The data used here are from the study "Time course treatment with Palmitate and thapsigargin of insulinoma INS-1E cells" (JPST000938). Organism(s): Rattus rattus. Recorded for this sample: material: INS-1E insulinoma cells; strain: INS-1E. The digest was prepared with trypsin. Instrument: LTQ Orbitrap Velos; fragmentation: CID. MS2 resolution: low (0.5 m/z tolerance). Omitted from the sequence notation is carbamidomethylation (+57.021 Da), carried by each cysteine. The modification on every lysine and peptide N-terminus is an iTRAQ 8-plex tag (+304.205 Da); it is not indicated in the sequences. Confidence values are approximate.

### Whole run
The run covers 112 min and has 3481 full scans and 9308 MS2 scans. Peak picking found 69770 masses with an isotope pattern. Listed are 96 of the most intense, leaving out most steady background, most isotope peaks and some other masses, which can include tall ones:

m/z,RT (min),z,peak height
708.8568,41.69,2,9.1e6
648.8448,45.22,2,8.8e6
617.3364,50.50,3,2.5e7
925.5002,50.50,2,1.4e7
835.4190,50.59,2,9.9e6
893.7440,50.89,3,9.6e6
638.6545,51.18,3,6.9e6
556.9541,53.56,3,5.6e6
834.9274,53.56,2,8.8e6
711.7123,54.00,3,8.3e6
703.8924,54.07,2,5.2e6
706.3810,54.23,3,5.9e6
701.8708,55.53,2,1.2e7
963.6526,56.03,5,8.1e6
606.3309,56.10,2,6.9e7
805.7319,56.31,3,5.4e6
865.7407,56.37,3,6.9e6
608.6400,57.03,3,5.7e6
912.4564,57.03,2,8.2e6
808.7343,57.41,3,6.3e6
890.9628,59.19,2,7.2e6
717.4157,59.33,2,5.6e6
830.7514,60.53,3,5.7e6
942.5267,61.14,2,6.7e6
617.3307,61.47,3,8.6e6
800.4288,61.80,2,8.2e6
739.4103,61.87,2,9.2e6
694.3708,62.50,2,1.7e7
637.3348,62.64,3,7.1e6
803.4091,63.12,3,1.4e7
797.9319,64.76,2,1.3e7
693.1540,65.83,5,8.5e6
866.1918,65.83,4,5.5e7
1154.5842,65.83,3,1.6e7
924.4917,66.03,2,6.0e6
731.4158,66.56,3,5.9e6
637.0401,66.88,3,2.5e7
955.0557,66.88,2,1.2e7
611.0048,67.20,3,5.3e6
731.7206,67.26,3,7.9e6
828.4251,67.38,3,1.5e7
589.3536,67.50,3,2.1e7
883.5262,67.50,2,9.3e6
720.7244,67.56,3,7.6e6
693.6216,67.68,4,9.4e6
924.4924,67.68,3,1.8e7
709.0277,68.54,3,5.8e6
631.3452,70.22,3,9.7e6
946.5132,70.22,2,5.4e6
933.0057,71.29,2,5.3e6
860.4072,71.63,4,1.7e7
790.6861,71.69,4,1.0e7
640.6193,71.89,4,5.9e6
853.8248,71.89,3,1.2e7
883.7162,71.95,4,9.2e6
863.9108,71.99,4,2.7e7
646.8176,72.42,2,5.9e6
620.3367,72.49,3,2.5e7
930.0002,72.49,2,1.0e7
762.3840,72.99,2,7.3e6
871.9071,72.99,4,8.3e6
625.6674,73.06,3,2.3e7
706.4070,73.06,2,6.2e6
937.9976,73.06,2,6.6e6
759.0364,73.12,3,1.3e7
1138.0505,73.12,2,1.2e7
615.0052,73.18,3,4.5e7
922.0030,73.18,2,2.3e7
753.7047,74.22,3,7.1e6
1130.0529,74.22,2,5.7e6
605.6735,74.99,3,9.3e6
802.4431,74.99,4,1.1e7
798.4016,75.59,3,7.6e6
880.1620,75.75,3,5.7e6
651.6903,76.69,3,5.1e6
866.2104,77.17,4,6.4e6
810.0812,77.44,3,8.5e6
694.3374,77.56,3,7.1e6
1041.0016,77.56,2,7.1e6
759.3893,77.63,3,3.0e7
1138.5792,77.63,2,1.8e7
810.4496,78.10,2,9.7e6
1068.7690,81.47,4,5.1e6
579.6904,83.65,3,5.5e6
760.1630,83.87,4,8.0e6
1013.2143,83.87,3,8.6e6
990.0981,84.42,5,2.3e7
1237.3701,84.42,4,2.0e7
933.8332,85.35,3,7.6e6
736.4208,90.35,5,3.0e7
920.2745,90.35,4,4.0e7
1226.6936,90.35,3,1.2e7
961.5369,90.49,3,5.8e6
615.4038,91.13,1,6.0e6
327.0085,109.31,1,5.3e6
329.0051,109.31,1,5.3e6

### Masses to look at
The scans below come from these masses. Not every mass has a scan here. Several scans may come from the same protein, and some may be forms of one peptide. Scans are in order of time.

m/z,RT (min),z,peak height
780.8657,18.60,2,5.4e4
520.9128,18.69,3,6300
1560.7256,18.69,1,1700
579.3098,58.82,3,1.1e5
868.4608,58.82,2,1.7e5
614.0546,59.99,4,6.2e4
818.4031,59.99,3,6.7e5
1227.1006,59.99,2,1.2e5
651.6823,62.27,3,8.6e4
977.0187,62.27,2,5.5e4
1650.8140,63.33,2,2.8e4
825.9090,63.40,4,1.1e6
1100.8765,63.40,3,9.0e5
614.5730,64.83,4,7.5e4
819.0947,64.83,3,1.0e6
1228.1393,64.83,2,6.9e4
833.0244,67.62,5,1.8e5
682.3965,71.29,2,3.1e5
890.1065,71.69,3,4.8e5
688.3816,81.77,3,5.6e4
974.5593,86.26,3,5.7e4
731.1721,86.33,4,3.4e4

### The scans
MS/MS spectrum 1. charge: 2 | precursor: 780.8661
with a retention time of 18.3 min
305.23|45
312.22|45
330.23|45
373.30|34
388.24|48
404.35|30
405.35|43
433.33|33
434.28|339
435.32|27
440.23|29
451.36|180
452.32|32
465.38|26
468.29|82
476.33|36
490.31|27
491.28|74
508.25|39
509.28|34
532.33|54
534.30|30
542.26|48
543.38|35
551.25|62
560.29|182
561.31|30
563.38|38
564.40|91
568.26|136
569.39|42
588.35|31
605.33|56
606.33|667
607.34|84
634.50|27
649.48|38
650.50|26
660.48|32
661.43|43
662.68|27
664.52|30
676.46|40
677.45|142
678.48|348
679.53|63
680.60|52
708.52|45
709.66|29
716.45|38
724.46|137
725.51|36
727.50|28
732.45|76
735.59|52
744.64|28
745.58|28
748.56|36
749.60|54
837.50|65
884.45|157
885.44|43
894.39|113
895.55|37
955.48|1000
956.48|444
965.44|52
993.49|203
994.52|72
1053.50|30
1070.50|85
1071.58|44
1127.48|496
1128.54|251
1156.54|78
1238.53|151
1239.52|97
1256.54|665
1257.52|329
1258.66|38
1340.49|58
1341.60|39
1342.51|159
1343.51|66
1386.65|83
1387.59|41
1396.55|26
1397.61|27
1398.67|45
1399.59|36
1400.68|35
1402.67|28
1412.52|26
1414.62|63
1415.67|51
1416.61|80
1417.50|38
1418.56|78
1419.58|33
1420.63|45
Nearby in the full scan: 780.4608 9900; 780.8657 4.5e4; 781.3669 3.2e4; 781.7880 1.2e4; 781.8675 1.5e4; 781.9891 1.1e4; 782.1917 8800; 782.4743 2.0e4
Identified fragments:
mz,ion
405.35,y3
568.26,y4
724.46,y6
884.45,y7
955.48,y8
1070.50,y9
1127.48,y10
564.40,y10(2+)
434.28,b1
491.28,b2
606.33,b3
677.45,b4
837.50,b5
894.39,b6
993.49,b7
1156.54,b8
1386.65,b10
388.24,y3-NH3
551.25,y4-NH3
1053.50,y9-NH3
588.35,b3-H2O
435.32,b1+i
569.39,y4+i
607.34,b3+i
725.51,y6+i
885.44,y7+i
895.55,b6+i
956.48,y8+i
994.52,b7+i
1071.58,y9+i
1128.54,y10+i
1387.59,b10+i
Best hit: EGDACGVYTER
ID confidence: very high

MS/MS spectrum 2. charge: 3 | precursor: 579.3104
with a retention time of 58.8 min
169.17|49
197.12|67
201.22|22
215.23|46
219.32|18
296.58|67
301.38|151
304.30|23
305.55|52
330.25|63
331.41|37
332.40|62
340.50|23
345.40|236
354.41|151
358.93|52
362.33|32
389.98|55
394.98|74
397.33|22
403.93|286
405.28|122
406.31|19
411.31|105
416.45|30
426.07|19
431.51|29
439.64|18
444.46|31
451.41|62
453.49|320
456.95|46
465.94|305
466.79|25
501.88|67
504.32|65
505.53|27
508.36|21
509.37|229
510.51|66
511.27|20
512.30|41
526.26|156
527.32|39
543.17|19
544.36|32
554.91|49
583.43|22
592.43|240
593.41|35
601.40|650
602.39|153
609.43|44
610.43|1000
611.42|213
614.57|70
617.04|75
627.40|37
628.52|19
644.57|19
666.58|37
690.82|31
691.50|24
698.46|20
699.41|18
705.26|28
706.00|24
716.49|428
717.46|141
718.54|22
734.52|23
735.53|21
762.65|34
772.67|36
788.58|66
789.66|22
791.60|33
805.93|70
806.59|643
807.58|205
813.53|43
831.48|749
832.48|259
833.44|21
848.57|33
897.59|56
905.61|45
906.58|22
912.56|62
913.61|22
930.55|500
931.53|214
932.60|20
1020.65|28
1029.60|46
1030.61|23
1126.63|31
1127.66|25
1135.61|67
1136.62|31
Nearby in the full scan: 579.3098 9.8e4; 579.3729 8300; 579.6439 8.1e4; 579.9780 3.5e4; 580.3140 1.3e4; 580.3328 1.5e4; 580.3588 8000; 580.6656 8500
Identified fragments:
mz,ion
304.30,y2
405.28,y3
504.32,y4
601.40,y5
301.38,y5(2+)
716.49,y6
358.93,y6(2+)
831.48,y7
416.45,y7(2+)
930.55,y8
465.94,y8(2+)
1029.60,y9
1126.63,y10
614.57,y11(2+)
362.33,b1
509.37,b2
610.43,b3
354.41,b4(2+)
806.59,b5
403.93,b5(2+)
905.61,b6
453.49,b6(2+)
1020.65,b7
1135.61,b8
583.43,y5-H2O
592.43,b3-H2O
788.58,b5-H2O
406.31,y3+i
510.51,b2+i
593.41,b3-H2O+i
602.39,y5+i
611.42,b3+i
717.46,y6+i
789.66,b5-H2O+i
807.58,b5+i
832.48,y7+i
906.58,b6+i
931.53,y8+i
1030.61,y9+i
1127.66,y10+i
1136.62,b8+i
Best hit: GFTPVVDDPVTER
ID confidence: very high

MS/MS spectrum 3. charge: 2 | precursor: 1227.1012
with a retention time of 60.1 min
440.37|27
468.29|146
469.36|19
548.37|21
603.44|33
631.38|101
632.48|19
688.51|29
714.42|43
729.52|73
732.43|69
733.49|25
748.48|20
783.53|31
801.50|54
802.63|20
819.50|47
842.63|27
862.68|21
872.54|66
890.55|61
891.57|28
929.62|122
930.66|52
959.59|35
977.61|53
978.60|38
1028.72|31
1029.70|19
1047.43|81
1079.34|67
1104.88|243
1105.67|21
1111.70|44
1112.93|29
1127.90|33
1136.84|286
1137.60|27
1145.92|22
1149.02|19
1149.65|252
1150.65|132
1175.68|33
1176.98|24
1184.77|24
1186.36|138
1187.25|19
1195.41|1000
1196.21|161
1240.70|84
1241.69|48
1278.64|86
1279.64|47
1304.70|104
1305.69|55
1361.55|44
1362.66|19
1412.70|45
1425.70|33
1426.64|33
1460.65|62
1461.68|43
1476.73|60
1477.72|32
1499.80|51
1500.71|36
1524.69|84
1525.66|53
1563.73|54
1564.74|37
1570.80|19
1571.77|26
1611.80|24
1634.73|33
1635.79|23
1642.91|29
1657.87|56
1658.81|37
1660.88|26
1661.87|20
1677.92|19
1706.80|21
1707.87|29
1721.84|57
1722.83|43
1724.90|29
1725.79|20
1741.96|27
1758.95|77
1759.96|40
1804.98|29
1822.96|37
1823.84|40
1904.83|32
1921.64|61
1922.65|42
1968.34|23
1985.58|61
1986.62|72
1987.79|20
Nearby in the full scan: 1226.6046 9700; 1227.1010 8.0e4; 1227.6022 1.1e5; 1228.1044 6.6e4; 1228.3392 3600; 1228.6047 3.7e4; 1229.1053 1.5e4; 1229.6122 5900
Identified fragments:
mz,ion
729.52,y3
842.63,y4
929.62,y5
1028.72,y6
1175.68,y7
1304.70,y8
1476.73,y10
1563.73,y11
1634.73,y12
1721.84,y13
1822.96,y14
468.29,b1
631.38,b2
732.43,b3
819.50,b4
890.55,b5
977.61,b6
1149.65,b8
1278.64,b9
1425.70,b10
1524.69,b11
1611.80,b12
1724.90,b13
1136.84,b15(2+)
1804.98,y14-H2O
714.42,b3-H2O
801.50,b4-H2O
872.54,b5-H2O
959.59,b6-H2O
1706.80,b13-H2O
440.37,a1
603.44,a2
469.36,b1+i
632.48,b2+i
733.49,b3+i
802.63,b4-H2O+i
891.57,b5+i
930.66,y5+i
978.60,b6+i
1029.70,y6+i
1150.65,b8+i
1279.64,b9+i
1305.69,y8+i
1426.64,b10+i
1477.72,y10+i
1525.66,b11+i
1564.74,y11+i
1635.79,y12+i
1722.83,y13+i
1725.79,b13+i
1823.84,y14+i
Best hit: YYTSASGDEM(+15.99)VSLKDY
ID confidence: very high

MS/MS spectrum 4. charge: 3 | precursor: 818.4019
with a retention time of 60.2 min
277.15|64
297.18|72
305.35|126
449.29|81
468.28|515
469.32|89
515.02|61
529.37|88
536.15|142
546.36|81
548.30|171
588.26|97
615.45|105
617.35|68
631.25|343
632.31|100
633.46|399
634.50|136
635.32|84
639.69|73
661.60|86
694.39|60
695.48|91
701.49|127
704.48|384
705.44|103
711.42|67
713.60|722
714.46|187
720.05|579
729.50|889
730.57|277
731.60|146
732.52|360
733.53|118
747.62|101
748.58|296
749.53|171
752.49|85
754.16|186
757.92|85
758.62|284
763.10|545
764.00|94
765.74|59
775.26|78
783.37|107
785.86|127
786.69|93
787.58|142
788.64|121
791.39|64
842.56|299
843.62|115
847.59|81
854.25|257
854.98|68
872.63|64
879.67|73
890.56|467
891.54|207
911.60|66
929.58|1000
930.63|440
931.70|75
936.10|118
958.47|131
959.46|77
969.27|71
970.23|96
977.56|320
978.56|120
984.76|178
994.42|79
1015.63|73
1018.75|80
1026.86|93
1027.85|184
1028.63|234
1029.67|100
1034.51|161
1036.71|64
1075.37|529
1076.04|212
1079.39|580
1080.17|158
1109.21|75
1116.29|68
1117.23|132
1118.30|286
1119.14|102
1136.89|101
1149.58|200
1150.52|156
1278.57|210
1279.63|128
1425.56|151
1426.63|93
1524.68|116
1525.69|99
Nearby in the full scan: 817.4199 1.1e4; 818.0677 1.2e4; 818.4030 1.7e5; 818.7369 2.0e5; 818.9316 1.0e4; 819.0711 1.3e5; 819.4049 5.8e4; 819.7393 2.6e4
Same neutral mass as scan 3, at another charge and at about the same time. Shared peaks include that scan's b8, b9, b11, b15(2+), y3, y4, y5 and y6.
Identified fragments:
mz,ion
297.18,y2
729.50,y3
842.56,y4
929.58,y5
1028.63,y6
515.02,y6(2+)
468.28,b1
732.52,b3
890.56,b5
977.56,b6
1034.51,b7
1149.58,b8
1278.57,b9
713.60,b10(2+)
1524.68,b11
763.10,b11(2+)
1079.39,b14(2+)
1136.89,b15(2+)
711.42,y3-H2O
911.60,y5-H2O
872.63,b5-H2O
704.48,a3
791.39,a4
631.25,b2 or b9-H2O(2+)
469.32,b1+i
730.57,y3+i
733.53,b3+i
843.62,y4+i
891.54,b5+i
930.63,y5+i
978.56,b6+i
1029.67,y6+i
1150.52,b8+i
1279.63,b9+i
1525.69,b11+i
Best hit: YYTSASGDEM(+15.99)VSLKDY
ID confidence: very high

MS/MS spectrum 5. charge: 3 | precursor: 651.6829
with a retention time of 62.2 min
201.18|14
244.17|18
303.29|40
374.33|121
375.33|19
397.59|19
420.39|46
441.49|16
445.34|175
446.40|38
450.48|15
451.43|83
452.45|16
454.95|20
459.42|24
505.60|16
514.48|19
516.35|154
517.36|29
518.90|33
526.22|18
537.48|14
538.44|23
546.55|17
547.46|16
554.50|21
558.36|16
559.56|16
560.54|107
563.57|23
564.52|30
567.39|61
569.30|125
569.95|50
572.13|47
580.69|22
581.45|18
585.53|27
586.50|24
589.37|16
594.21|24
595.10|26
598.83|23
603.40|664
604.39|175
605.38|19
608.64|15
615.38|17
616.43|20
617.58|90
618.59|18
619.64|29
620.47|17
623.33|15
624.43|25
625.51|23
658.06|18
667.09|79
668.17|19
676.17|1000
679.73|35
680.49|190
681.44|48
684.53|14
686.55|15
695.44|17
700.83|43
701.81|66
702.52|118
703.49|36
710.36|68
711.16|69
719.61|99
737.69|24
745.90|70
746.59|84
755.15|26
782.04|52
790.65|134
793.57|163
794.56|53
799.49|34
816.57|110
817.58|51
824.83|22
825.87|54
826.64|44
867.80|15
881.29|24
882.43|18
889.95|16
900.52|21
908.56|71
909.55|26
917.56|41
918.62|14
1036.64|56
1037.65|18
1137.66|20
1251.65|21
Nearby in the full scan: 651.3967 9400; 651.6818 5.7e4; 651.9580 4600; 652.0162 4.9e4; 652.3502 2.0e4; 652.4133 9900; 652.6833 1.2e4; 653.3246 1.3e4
Identified fragments:
mz,ion
303.29,y2
374.33,y3
445.34,y4
516.35,y5
603.40,y6
702.52,y7
816.57,y8
917.56,y9
459.42,y9(2+)
420.39,b1
567.39,b2
680.49,b3
793.57,b4
908.56,b5
1036.64,b6
1137.66,b7
569.30,b7(2+)
1251.65,b8
676.17,b9(2+)
719.61,b10(2+)
755.15,b11(2+)
790.65,b12(2+)
799.49,y8-NH3
900.52,y9-NH3
560.54,b7-H2O(2+)
617.58,b8-H2O(2+)
375.33,y3+i
446.40,y4+i
517.36,y5+i
604.39,y6+i
681.44,b3+i
703.49,y7+i
794.56,b4+i
817.58,y8+i
909.55,b5+i
918.62,y9+i
1037.65,b6+i
Best hit: N(+0.98)FILDQTNVSAAAQR
ID confidence: very high

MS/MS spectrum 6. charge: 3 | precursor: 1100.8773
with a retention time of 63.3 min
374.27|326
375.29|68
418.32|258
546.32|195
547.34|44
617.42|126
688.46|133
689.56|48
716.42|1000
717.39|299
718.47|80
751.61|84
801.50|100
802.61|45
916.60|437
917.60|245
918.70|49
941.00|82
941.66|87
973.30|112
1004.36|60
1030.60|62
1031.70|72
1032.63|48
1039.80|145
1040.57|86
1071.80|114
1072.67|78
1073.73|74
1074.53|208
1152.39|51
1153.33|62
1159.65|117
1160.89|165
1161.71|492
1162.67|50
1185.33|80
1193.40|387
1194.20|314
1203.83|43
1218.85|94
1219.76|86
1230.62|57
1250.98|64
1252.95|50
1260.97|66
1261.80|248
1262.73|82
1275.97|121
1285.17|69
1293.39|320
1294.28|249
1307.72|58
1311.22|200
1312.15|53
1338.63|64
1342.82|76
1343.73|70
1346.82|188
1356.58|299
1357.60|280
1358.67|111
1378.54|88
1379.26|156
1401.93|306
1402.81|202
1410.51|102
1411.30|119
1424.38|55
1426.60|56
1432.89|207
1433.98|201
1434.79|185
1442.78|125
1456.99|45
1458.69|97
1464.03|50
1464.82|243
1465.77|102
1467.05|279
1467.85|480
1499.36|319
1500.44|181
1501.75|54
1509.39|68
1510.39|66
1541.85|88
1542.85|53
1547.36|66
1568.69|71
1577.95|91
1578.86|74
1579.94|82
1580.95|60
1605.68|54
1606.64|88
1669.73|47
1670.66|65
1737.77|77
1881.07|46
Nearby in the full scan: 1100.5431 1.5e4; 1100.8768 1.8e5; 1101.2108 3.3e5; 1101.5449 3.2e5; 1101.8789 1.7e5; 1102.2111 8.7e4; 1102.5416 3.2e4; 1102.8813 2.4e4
Identified fragments:
mz,ion
374.27,y4
546.32,y6
716.42,y8
1031.70,y11
1356.58,y15
1071.80,y23(2+)
1193.40,y25(2+)
1342.82,y28(2+)
418.32,b1
617.42,b3
688.46,b4
801.50,b5
916.60,b6
1030.60,b7
1159.65,b8
1230.62,b9
973.30,b16(2+)
1293.39,b23(2+)
1579.94,b13-H2O
1378.54,b25(2+) or y29(2+)
375.29,y4+i
547.34,y6+i
689.56,b4+i
717.39,y8+i
802.61,b5+i
917.60,b6+i
1032.63,y11+i
1357.60,y15+i
Best hit: LQAALDNEAGGRPAM(+15.99)EPGNGSLDLGGDAAGR
ID confidence: very high

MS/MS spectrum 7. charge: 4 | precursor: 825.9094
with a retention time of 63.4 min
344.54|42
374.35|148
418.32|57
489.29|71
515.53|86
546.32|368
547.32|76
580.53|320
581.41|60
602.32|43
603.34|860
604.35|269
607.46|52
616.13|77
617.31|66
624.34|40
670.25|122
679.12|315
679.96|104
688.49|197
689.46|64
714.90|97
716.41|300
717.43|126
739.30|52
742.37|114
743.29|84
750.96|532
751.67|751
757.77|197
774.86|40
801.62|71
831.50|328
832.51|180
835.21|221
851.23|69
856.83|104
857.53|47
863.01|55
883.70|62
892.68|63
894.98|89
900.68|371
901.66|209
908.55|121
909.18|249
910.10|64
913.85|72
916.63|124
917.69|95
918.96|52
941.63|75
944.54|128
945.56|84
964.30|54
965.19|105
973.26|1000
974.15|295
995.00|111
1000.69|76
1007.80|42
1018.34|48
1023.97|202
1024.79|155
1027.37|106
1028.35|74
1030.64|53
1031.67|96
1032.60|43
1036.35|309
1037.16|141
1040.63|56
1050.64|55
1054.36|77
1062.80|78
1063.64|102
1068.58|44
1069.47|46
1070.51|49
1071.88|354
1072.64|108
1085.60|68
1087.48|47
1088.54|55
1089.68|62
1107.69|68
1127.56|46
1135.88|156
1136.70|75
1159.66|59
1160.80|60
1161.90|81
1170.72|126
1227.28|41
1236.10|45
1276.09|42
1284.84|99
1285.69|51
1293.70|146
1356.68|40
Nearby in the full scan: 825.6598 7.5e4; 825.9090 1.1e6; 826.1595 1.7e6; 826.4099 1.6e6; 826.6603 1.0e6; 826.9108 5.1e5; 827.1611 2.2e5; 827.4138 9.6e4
The same neutral mass as scan 6, in a different charge state and at about the same time. Shared peaks include scan 6's b8, b16(2+), y4, y6, y8, y11, y15 and y23(2+).
Identified fragments:
mz,ion
374.35,y4
489.29,y5
546.32,y6
603.34,y7
716.41,y8
831.50,y9
944.54,y10
1031.67,y11
1088.54,y12
1356.68,y15
679.12,y15(2+)
900.68,y19(2+)
1036.35,y22(2+)
1071.88,y23(2+)
714.90,y23(3+)
418.32,b1
688.49,b4
801.62,b5
916.63,b6
1030.64,b7
1159.66,b8
580.53,b8(2+)
750.96,b12(2+)
835.21,b14(2+)
908.55,b15(2+)
973.26,b16(2+)
1135.88,b20(2+) or y24(2+)
547.32,y6+i
604.35,y7+i
689.46,b4+i
717.43,y8+i
832.51,y9+i
945.56,y10+i
1032.60,y11+i
Best hit: LQAALDNEAGGRPAM(+15.99)EPGNGSLDLGGDAAGR
ID confidence: very high

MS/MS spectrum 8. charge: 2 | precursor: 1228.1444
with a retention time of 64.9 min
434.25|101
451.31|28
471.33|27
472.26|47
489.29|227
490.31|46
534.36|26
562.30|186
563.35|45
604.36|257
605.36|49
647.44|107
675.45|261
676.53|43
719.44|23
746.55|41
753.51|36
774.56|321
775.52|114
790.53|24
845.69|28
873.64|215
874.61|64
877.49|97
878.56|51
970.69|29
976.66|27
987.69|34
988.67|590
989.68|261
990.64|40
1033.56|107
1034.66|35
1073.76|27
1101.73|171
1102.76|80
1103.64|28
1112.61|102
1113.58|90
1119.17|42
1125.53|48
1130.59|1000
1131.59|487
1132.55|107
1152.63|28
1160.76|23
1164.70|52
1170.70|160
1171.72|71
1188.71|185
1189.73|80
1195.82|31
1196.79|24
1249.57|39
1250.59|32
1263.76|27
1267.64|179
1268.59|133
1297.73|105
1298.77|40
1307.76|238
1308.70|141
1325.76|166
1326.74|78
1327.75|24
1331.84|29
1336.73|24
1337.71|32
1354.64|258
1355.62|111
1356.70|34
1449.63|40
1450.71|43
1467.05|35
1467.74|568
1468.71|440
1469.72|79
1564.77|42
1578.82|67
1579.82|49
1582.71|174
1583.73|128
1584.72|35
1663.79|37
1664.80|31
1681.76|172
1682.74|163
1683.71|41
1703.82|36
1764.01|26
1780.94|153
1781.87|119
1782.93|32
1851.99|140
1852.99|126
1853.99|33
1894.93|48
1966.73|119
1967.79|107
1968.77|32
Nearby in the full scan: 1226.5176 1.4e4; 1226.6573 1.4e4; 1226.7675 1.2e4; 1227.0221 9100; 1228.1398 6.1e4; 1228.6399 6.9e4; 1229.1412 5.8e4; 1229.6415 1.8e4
Identified fragments:
mz,ion
489.29,y4
604.36,y5
719.44,y6
790.53,y7
877.49,y8
1033.56,y10
1130.59,y11
1267.64,y12
1354.64,y13
1467.74,y14
1582.71,y15
1681.76,y16
1780.94,y17
434.25,b1
562.30,b2
675.45,b3
774.56,b4
873.64,b5
988.67,b6
1101.73,b7
1188.71,b8
1325.76,b9
1578.82,b12
1851.99,b15
471.33,y4-H2O
472.26,y4-NH3
1112.61,y11-H2O
1249.57,y12-H2O
1336.73,y13-H2O
1337.71,y13-NH3
1450.71,y14-NH3
1564.77,y15-H2O
1663.79,y16-H2O
970.69,b6-H2O
1170.70,b8-H2O
1307.76,b9-H2O
534.36,a2
647.44,a3
746.55,a4
845.69,a5
1073.76,a7
1160.76,a8
1297.73,a9
490.31,y4+i
563.35,b2+i
605.36,y5+i
676.53,b3+i
775.52,b4+i
874.61,b5+i
878.56,y8+i
989.68,b6+i
1034.66,y10+i
1102.76,b7+i
1131.59,y11+i
1189.73,b8+i
1268.59,y12+i
1326.74,b9+i
1355.62,y13+i
1468.71,y14+i
1579.82,b12+i
1583.73,y15+i
1682.74,y16+i
1781.87,y17+i
1852.99,b15+i
Best hit: EQIVVDLSHPGVSADDQVSR
ID confidence: high

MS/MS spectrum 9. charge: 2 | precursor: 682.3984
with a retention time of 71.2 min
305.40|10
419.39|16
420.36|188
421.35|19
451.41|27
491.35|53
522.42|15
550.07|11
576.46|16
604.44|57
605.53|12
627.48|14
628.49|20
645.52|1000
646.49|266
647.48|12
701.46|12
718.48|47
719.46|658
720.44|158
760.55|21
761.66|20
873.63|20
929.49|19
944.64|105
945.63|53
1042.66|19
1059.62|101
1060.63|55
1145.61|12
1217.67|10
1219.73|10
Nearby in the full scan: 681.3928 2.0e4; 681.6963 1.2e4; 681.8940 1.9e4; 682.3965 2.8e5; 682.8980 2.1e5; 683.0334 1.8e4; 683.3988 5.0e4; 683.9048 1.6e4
Identified fragments:
mz,ion
645.52,y5
760.55,y6
944.64,y8
420.36,b1
491.35,b2
604.44,b3
719.46,b4
1042.66,b7
628.49,y5-NH3
701.46,b4-H2O
576.46,a3
421.35,b1+i
605.53,b3+i
646.49,y5+i
720.44,b4+i
945.63,y8+i
Best hit: DAIDPLLFR
ID confidence: very high

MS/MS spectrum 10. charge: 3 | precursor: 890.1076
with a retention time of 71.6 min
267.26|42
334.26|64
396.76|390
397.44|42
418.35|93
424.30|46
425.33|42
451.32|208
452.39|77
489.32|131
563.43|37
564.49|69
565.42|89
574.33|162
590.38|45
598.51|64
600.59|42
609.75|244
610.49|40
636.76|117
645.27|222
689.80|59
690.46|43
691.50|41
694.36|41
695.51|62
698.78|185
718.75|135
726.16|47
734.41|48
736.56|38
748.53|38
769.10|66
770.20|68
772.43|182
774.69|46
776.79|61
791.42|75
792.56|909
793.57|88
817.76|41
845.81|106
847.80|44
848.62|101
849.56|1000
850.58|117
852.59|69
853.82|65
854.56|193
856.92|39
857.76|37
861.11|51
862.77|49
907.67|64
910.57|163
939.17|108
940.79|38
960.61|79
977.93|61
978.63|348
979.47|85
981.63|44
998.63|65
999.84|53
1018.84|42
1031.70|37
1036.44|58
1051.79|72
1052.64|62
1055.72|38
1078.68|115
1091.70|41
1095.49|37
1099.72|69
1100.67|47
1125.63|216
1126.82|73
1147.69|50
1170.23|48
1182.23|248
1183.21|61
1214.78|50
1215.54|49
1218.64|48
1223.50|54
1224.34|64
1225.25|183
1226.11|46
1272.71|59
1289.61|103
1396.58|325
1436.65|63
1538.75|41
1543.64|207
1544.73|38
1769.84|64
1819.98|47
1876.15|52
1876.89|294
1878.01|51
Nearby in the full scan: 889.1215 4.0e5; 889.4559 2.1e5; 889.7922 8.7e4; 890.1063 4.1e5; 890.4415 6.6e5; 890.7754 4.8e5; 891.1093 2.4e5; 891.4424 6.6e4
Identified fragments:
mz,ion
451.32,y1
598.51,y2
1125.63,y7
563.43,y7(2+)
1272.71,y8
636.76,y8(2+)
845.81,y12(2+)
418.35,b1
791.42,b4
1396.58,b10
698.78,b10(2+)
1543.64,b11
772.43,b11(2+)
645.27,b3-NH3
689.80,b10-H2O(2+)
452.39,y1+i
1126.82,y7+i
1544.73,b11+i
Best hit: LDEEGMNMGDFDANNIFK
ID confidence: moderate

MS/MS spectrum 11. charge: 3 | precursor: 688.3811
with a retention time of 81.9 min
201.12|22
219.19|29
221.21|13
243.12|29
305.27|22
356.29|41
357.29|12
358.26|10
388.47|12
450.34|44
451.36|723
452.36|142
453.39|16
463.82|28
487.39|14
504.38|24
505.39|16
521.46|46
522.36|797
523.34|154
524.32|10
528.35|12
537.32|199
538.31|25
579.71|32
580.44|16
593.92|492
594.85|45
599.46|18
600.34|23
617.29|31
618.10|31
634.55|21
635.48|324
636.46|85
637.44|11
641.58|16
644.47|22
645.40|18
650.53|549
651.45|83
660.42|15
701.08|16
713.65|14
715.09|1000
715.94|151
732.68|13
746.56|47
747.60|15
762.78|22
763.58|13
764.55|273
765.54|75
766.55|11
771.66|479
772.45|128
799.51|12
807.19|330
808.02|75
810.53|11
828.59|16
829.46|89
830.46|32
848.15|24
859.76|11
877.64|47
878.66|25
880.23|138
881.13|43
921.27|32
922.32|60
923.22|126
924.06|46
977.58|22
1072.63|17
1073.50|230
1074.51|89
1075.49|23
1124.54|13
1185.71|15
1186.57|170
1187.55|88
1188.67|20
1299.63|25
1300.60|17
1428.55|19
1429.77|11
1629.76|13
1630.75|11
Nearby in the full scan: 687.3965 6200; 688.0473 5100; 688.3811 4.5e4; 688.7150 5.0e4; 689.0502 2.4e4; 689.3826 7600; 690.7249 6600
Identified fragments:
mz,ion
451.36,y1
522.36,y2
635.48,y3
764.55,y4
877.64,y5
829.46,b4
1073.50,b6
537.32,b6(2+)
1186.57,b7
593.92,b7(2+)
1299.63,b8
650.53,b8(2+)
715.09,b9(2+)
771.66,b10(2+)
807.19,b11(2+)
504.38,y2-H2O
746.56,y4-H2O
523.34,y2+i
636.46,y3+i
747.60,y4-H2O+i
765.54,y4+i
830.46,b4+i
878.66,y5+i
1074.51,b6+i
1187.55,b7+i
1300.60,b8+i
Best hit: FFDDPM(+15.99)LLELAK
ID confidence: very high

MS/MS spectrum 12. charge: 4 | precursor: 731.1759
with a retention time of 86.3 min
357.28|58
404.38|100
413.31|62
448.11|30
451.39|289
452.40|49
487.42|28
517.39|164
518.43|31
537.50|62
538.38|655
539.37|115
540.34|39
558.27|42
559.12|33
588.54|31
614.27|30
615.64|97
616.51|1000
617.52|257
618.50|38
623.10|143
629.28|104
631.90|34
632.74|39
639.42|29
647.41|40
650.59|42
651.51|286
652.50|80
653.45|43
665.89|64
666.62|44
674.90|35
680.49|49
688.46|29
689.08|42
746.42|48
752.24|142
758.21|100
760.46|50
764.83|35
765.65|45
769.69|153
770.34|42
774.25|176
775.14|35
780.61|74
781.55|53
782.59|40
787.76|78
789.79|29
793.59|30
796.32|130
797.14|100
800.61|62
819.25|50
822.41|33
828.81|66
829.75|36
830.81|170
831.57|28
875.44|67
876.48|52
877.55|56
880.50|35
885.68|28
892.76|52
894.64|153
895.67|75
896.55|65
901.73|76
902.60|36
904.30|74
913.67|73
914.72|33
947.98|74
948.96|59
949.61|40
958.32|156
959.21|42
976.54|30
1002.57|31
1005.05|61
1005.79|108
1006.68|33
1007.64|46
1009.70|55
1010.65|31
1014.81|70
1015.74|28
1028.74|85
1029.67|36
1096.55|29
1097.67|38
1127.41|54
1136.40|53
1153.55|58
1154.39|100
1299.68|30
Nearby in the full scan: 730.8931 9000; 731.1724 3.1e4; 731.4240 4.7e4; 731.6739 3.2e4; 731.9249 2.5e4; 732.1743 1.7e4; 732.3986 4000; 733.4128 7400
Identified fragments:
mz,ion
451.39,y1
538.38,y2
651.51,y3
780.61,y4
894.64,y5
1007.64,y6
774.25,y11(2+)
830.81,y12(2+)
404.38,b1
517.39,b2
616.51,b3
800.61,b5
913.67,b6
1028.74,b7
796.32,b12(2+)
958.32,b15(2+)
588.54,a3
452.40,y1+i
518.43,b2+i
539.37,y2+i
617.52,b3+i
652.50,y3+i
914.72,b6+i
1029.67,b7+i
Best hit: VLVPSLDSM(+15.99)LDTPLIINELSK
ID confidence: very high

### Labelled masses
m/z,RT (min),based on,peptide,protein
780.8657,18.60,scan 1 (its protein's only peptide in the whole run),EGDACGVYTER,Igfbp3 (rests on one peptide)
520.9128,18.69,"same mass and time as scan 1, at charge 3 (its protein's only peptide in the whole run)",EGDACGVYTER,Igfbp3 (rests on one peptide)
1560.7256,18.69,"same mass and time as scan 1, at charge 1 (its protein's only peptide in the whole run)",EGDACGVYTER,Igfbp3 (rests on one peptide)
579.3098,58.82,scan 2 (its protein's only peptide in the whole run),GFTPVVDDPVTER,Nebl (rests on one peptide)
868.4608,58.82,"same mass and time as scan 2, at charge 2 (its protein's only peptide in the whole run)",GFTPVVDDPVTER,Nebl (rests on one peptide)
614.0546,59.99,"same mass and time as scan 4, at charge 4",YYTSASGDEM(+15.99)VSLKDY,Hsp90aa1
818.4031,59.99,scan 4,YYTSASGDEM(+15.99)VSLKDY,Hsp90aa1
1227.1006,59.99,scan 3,YYTSASGDEM(+15.99)VSLKDY,Hsp90aa1
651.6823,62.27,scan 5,N(+0.98)FILDQTNVSAAAQR,Hnrnpu
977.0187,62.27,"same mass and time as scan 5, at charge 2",N(+0.98)FILDQTNVSAAAQR,Hnrnpu
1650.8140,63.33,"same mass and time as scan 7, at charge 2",LQAALDNEAGGRPAM(+15.99)EPGNGSLDLGGDAAGR,Hnrnpu
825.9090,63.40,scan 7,LQAALDNEAGGRPAM(+15.99)EPGNGSLDLGGDAAGR,Hnrnpu
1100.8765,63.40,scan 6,LQAALDNEAGGRPAM(+15.99)EPGNGSLDLGGDAAGR,Hnrnpu
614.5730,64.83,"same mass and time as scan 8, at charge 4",EQIVVDLSHPGVSADDQVSR,Ugdh
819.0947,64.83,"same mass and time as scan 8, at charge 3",EQIVVDLSHPGVSADDQVSR,Ugdh
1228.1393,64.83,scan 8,EQIVVDLSHPGVSADDQVSR,Ugdh
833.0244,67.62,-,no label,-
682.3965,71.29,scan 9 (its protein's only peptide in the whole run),DAIDPLLFR,Baz1a (rests on one peptide)
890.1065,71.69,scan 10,LDEEGMNMGDFDANNIFK (uncertain),"Dnajc7, if the peptide is right"
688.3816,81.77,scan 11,FFDDPM(+15.99)LLELAK,Eftud2
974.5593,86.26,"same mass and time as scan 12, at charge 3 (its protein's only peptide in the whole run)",VLVPSLDSM(+15.99)LDTPLIINELSK,Abca3 (rests on one peptide)
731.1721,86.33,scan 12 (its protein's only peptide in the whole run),VLVPSLDSM(+15.99)LDTPLIINELSK,Abca3 (rests on one peptide)

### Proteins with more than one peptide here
- Scans 5, 6 and 7: 2 peptides of Heterogeneous nuclear ribonucleoprotein U (Hnrnpu, Q6IMY8, Rattus norvegicus). These scans cover residues 38-68 and 550-564 of its 798 residues.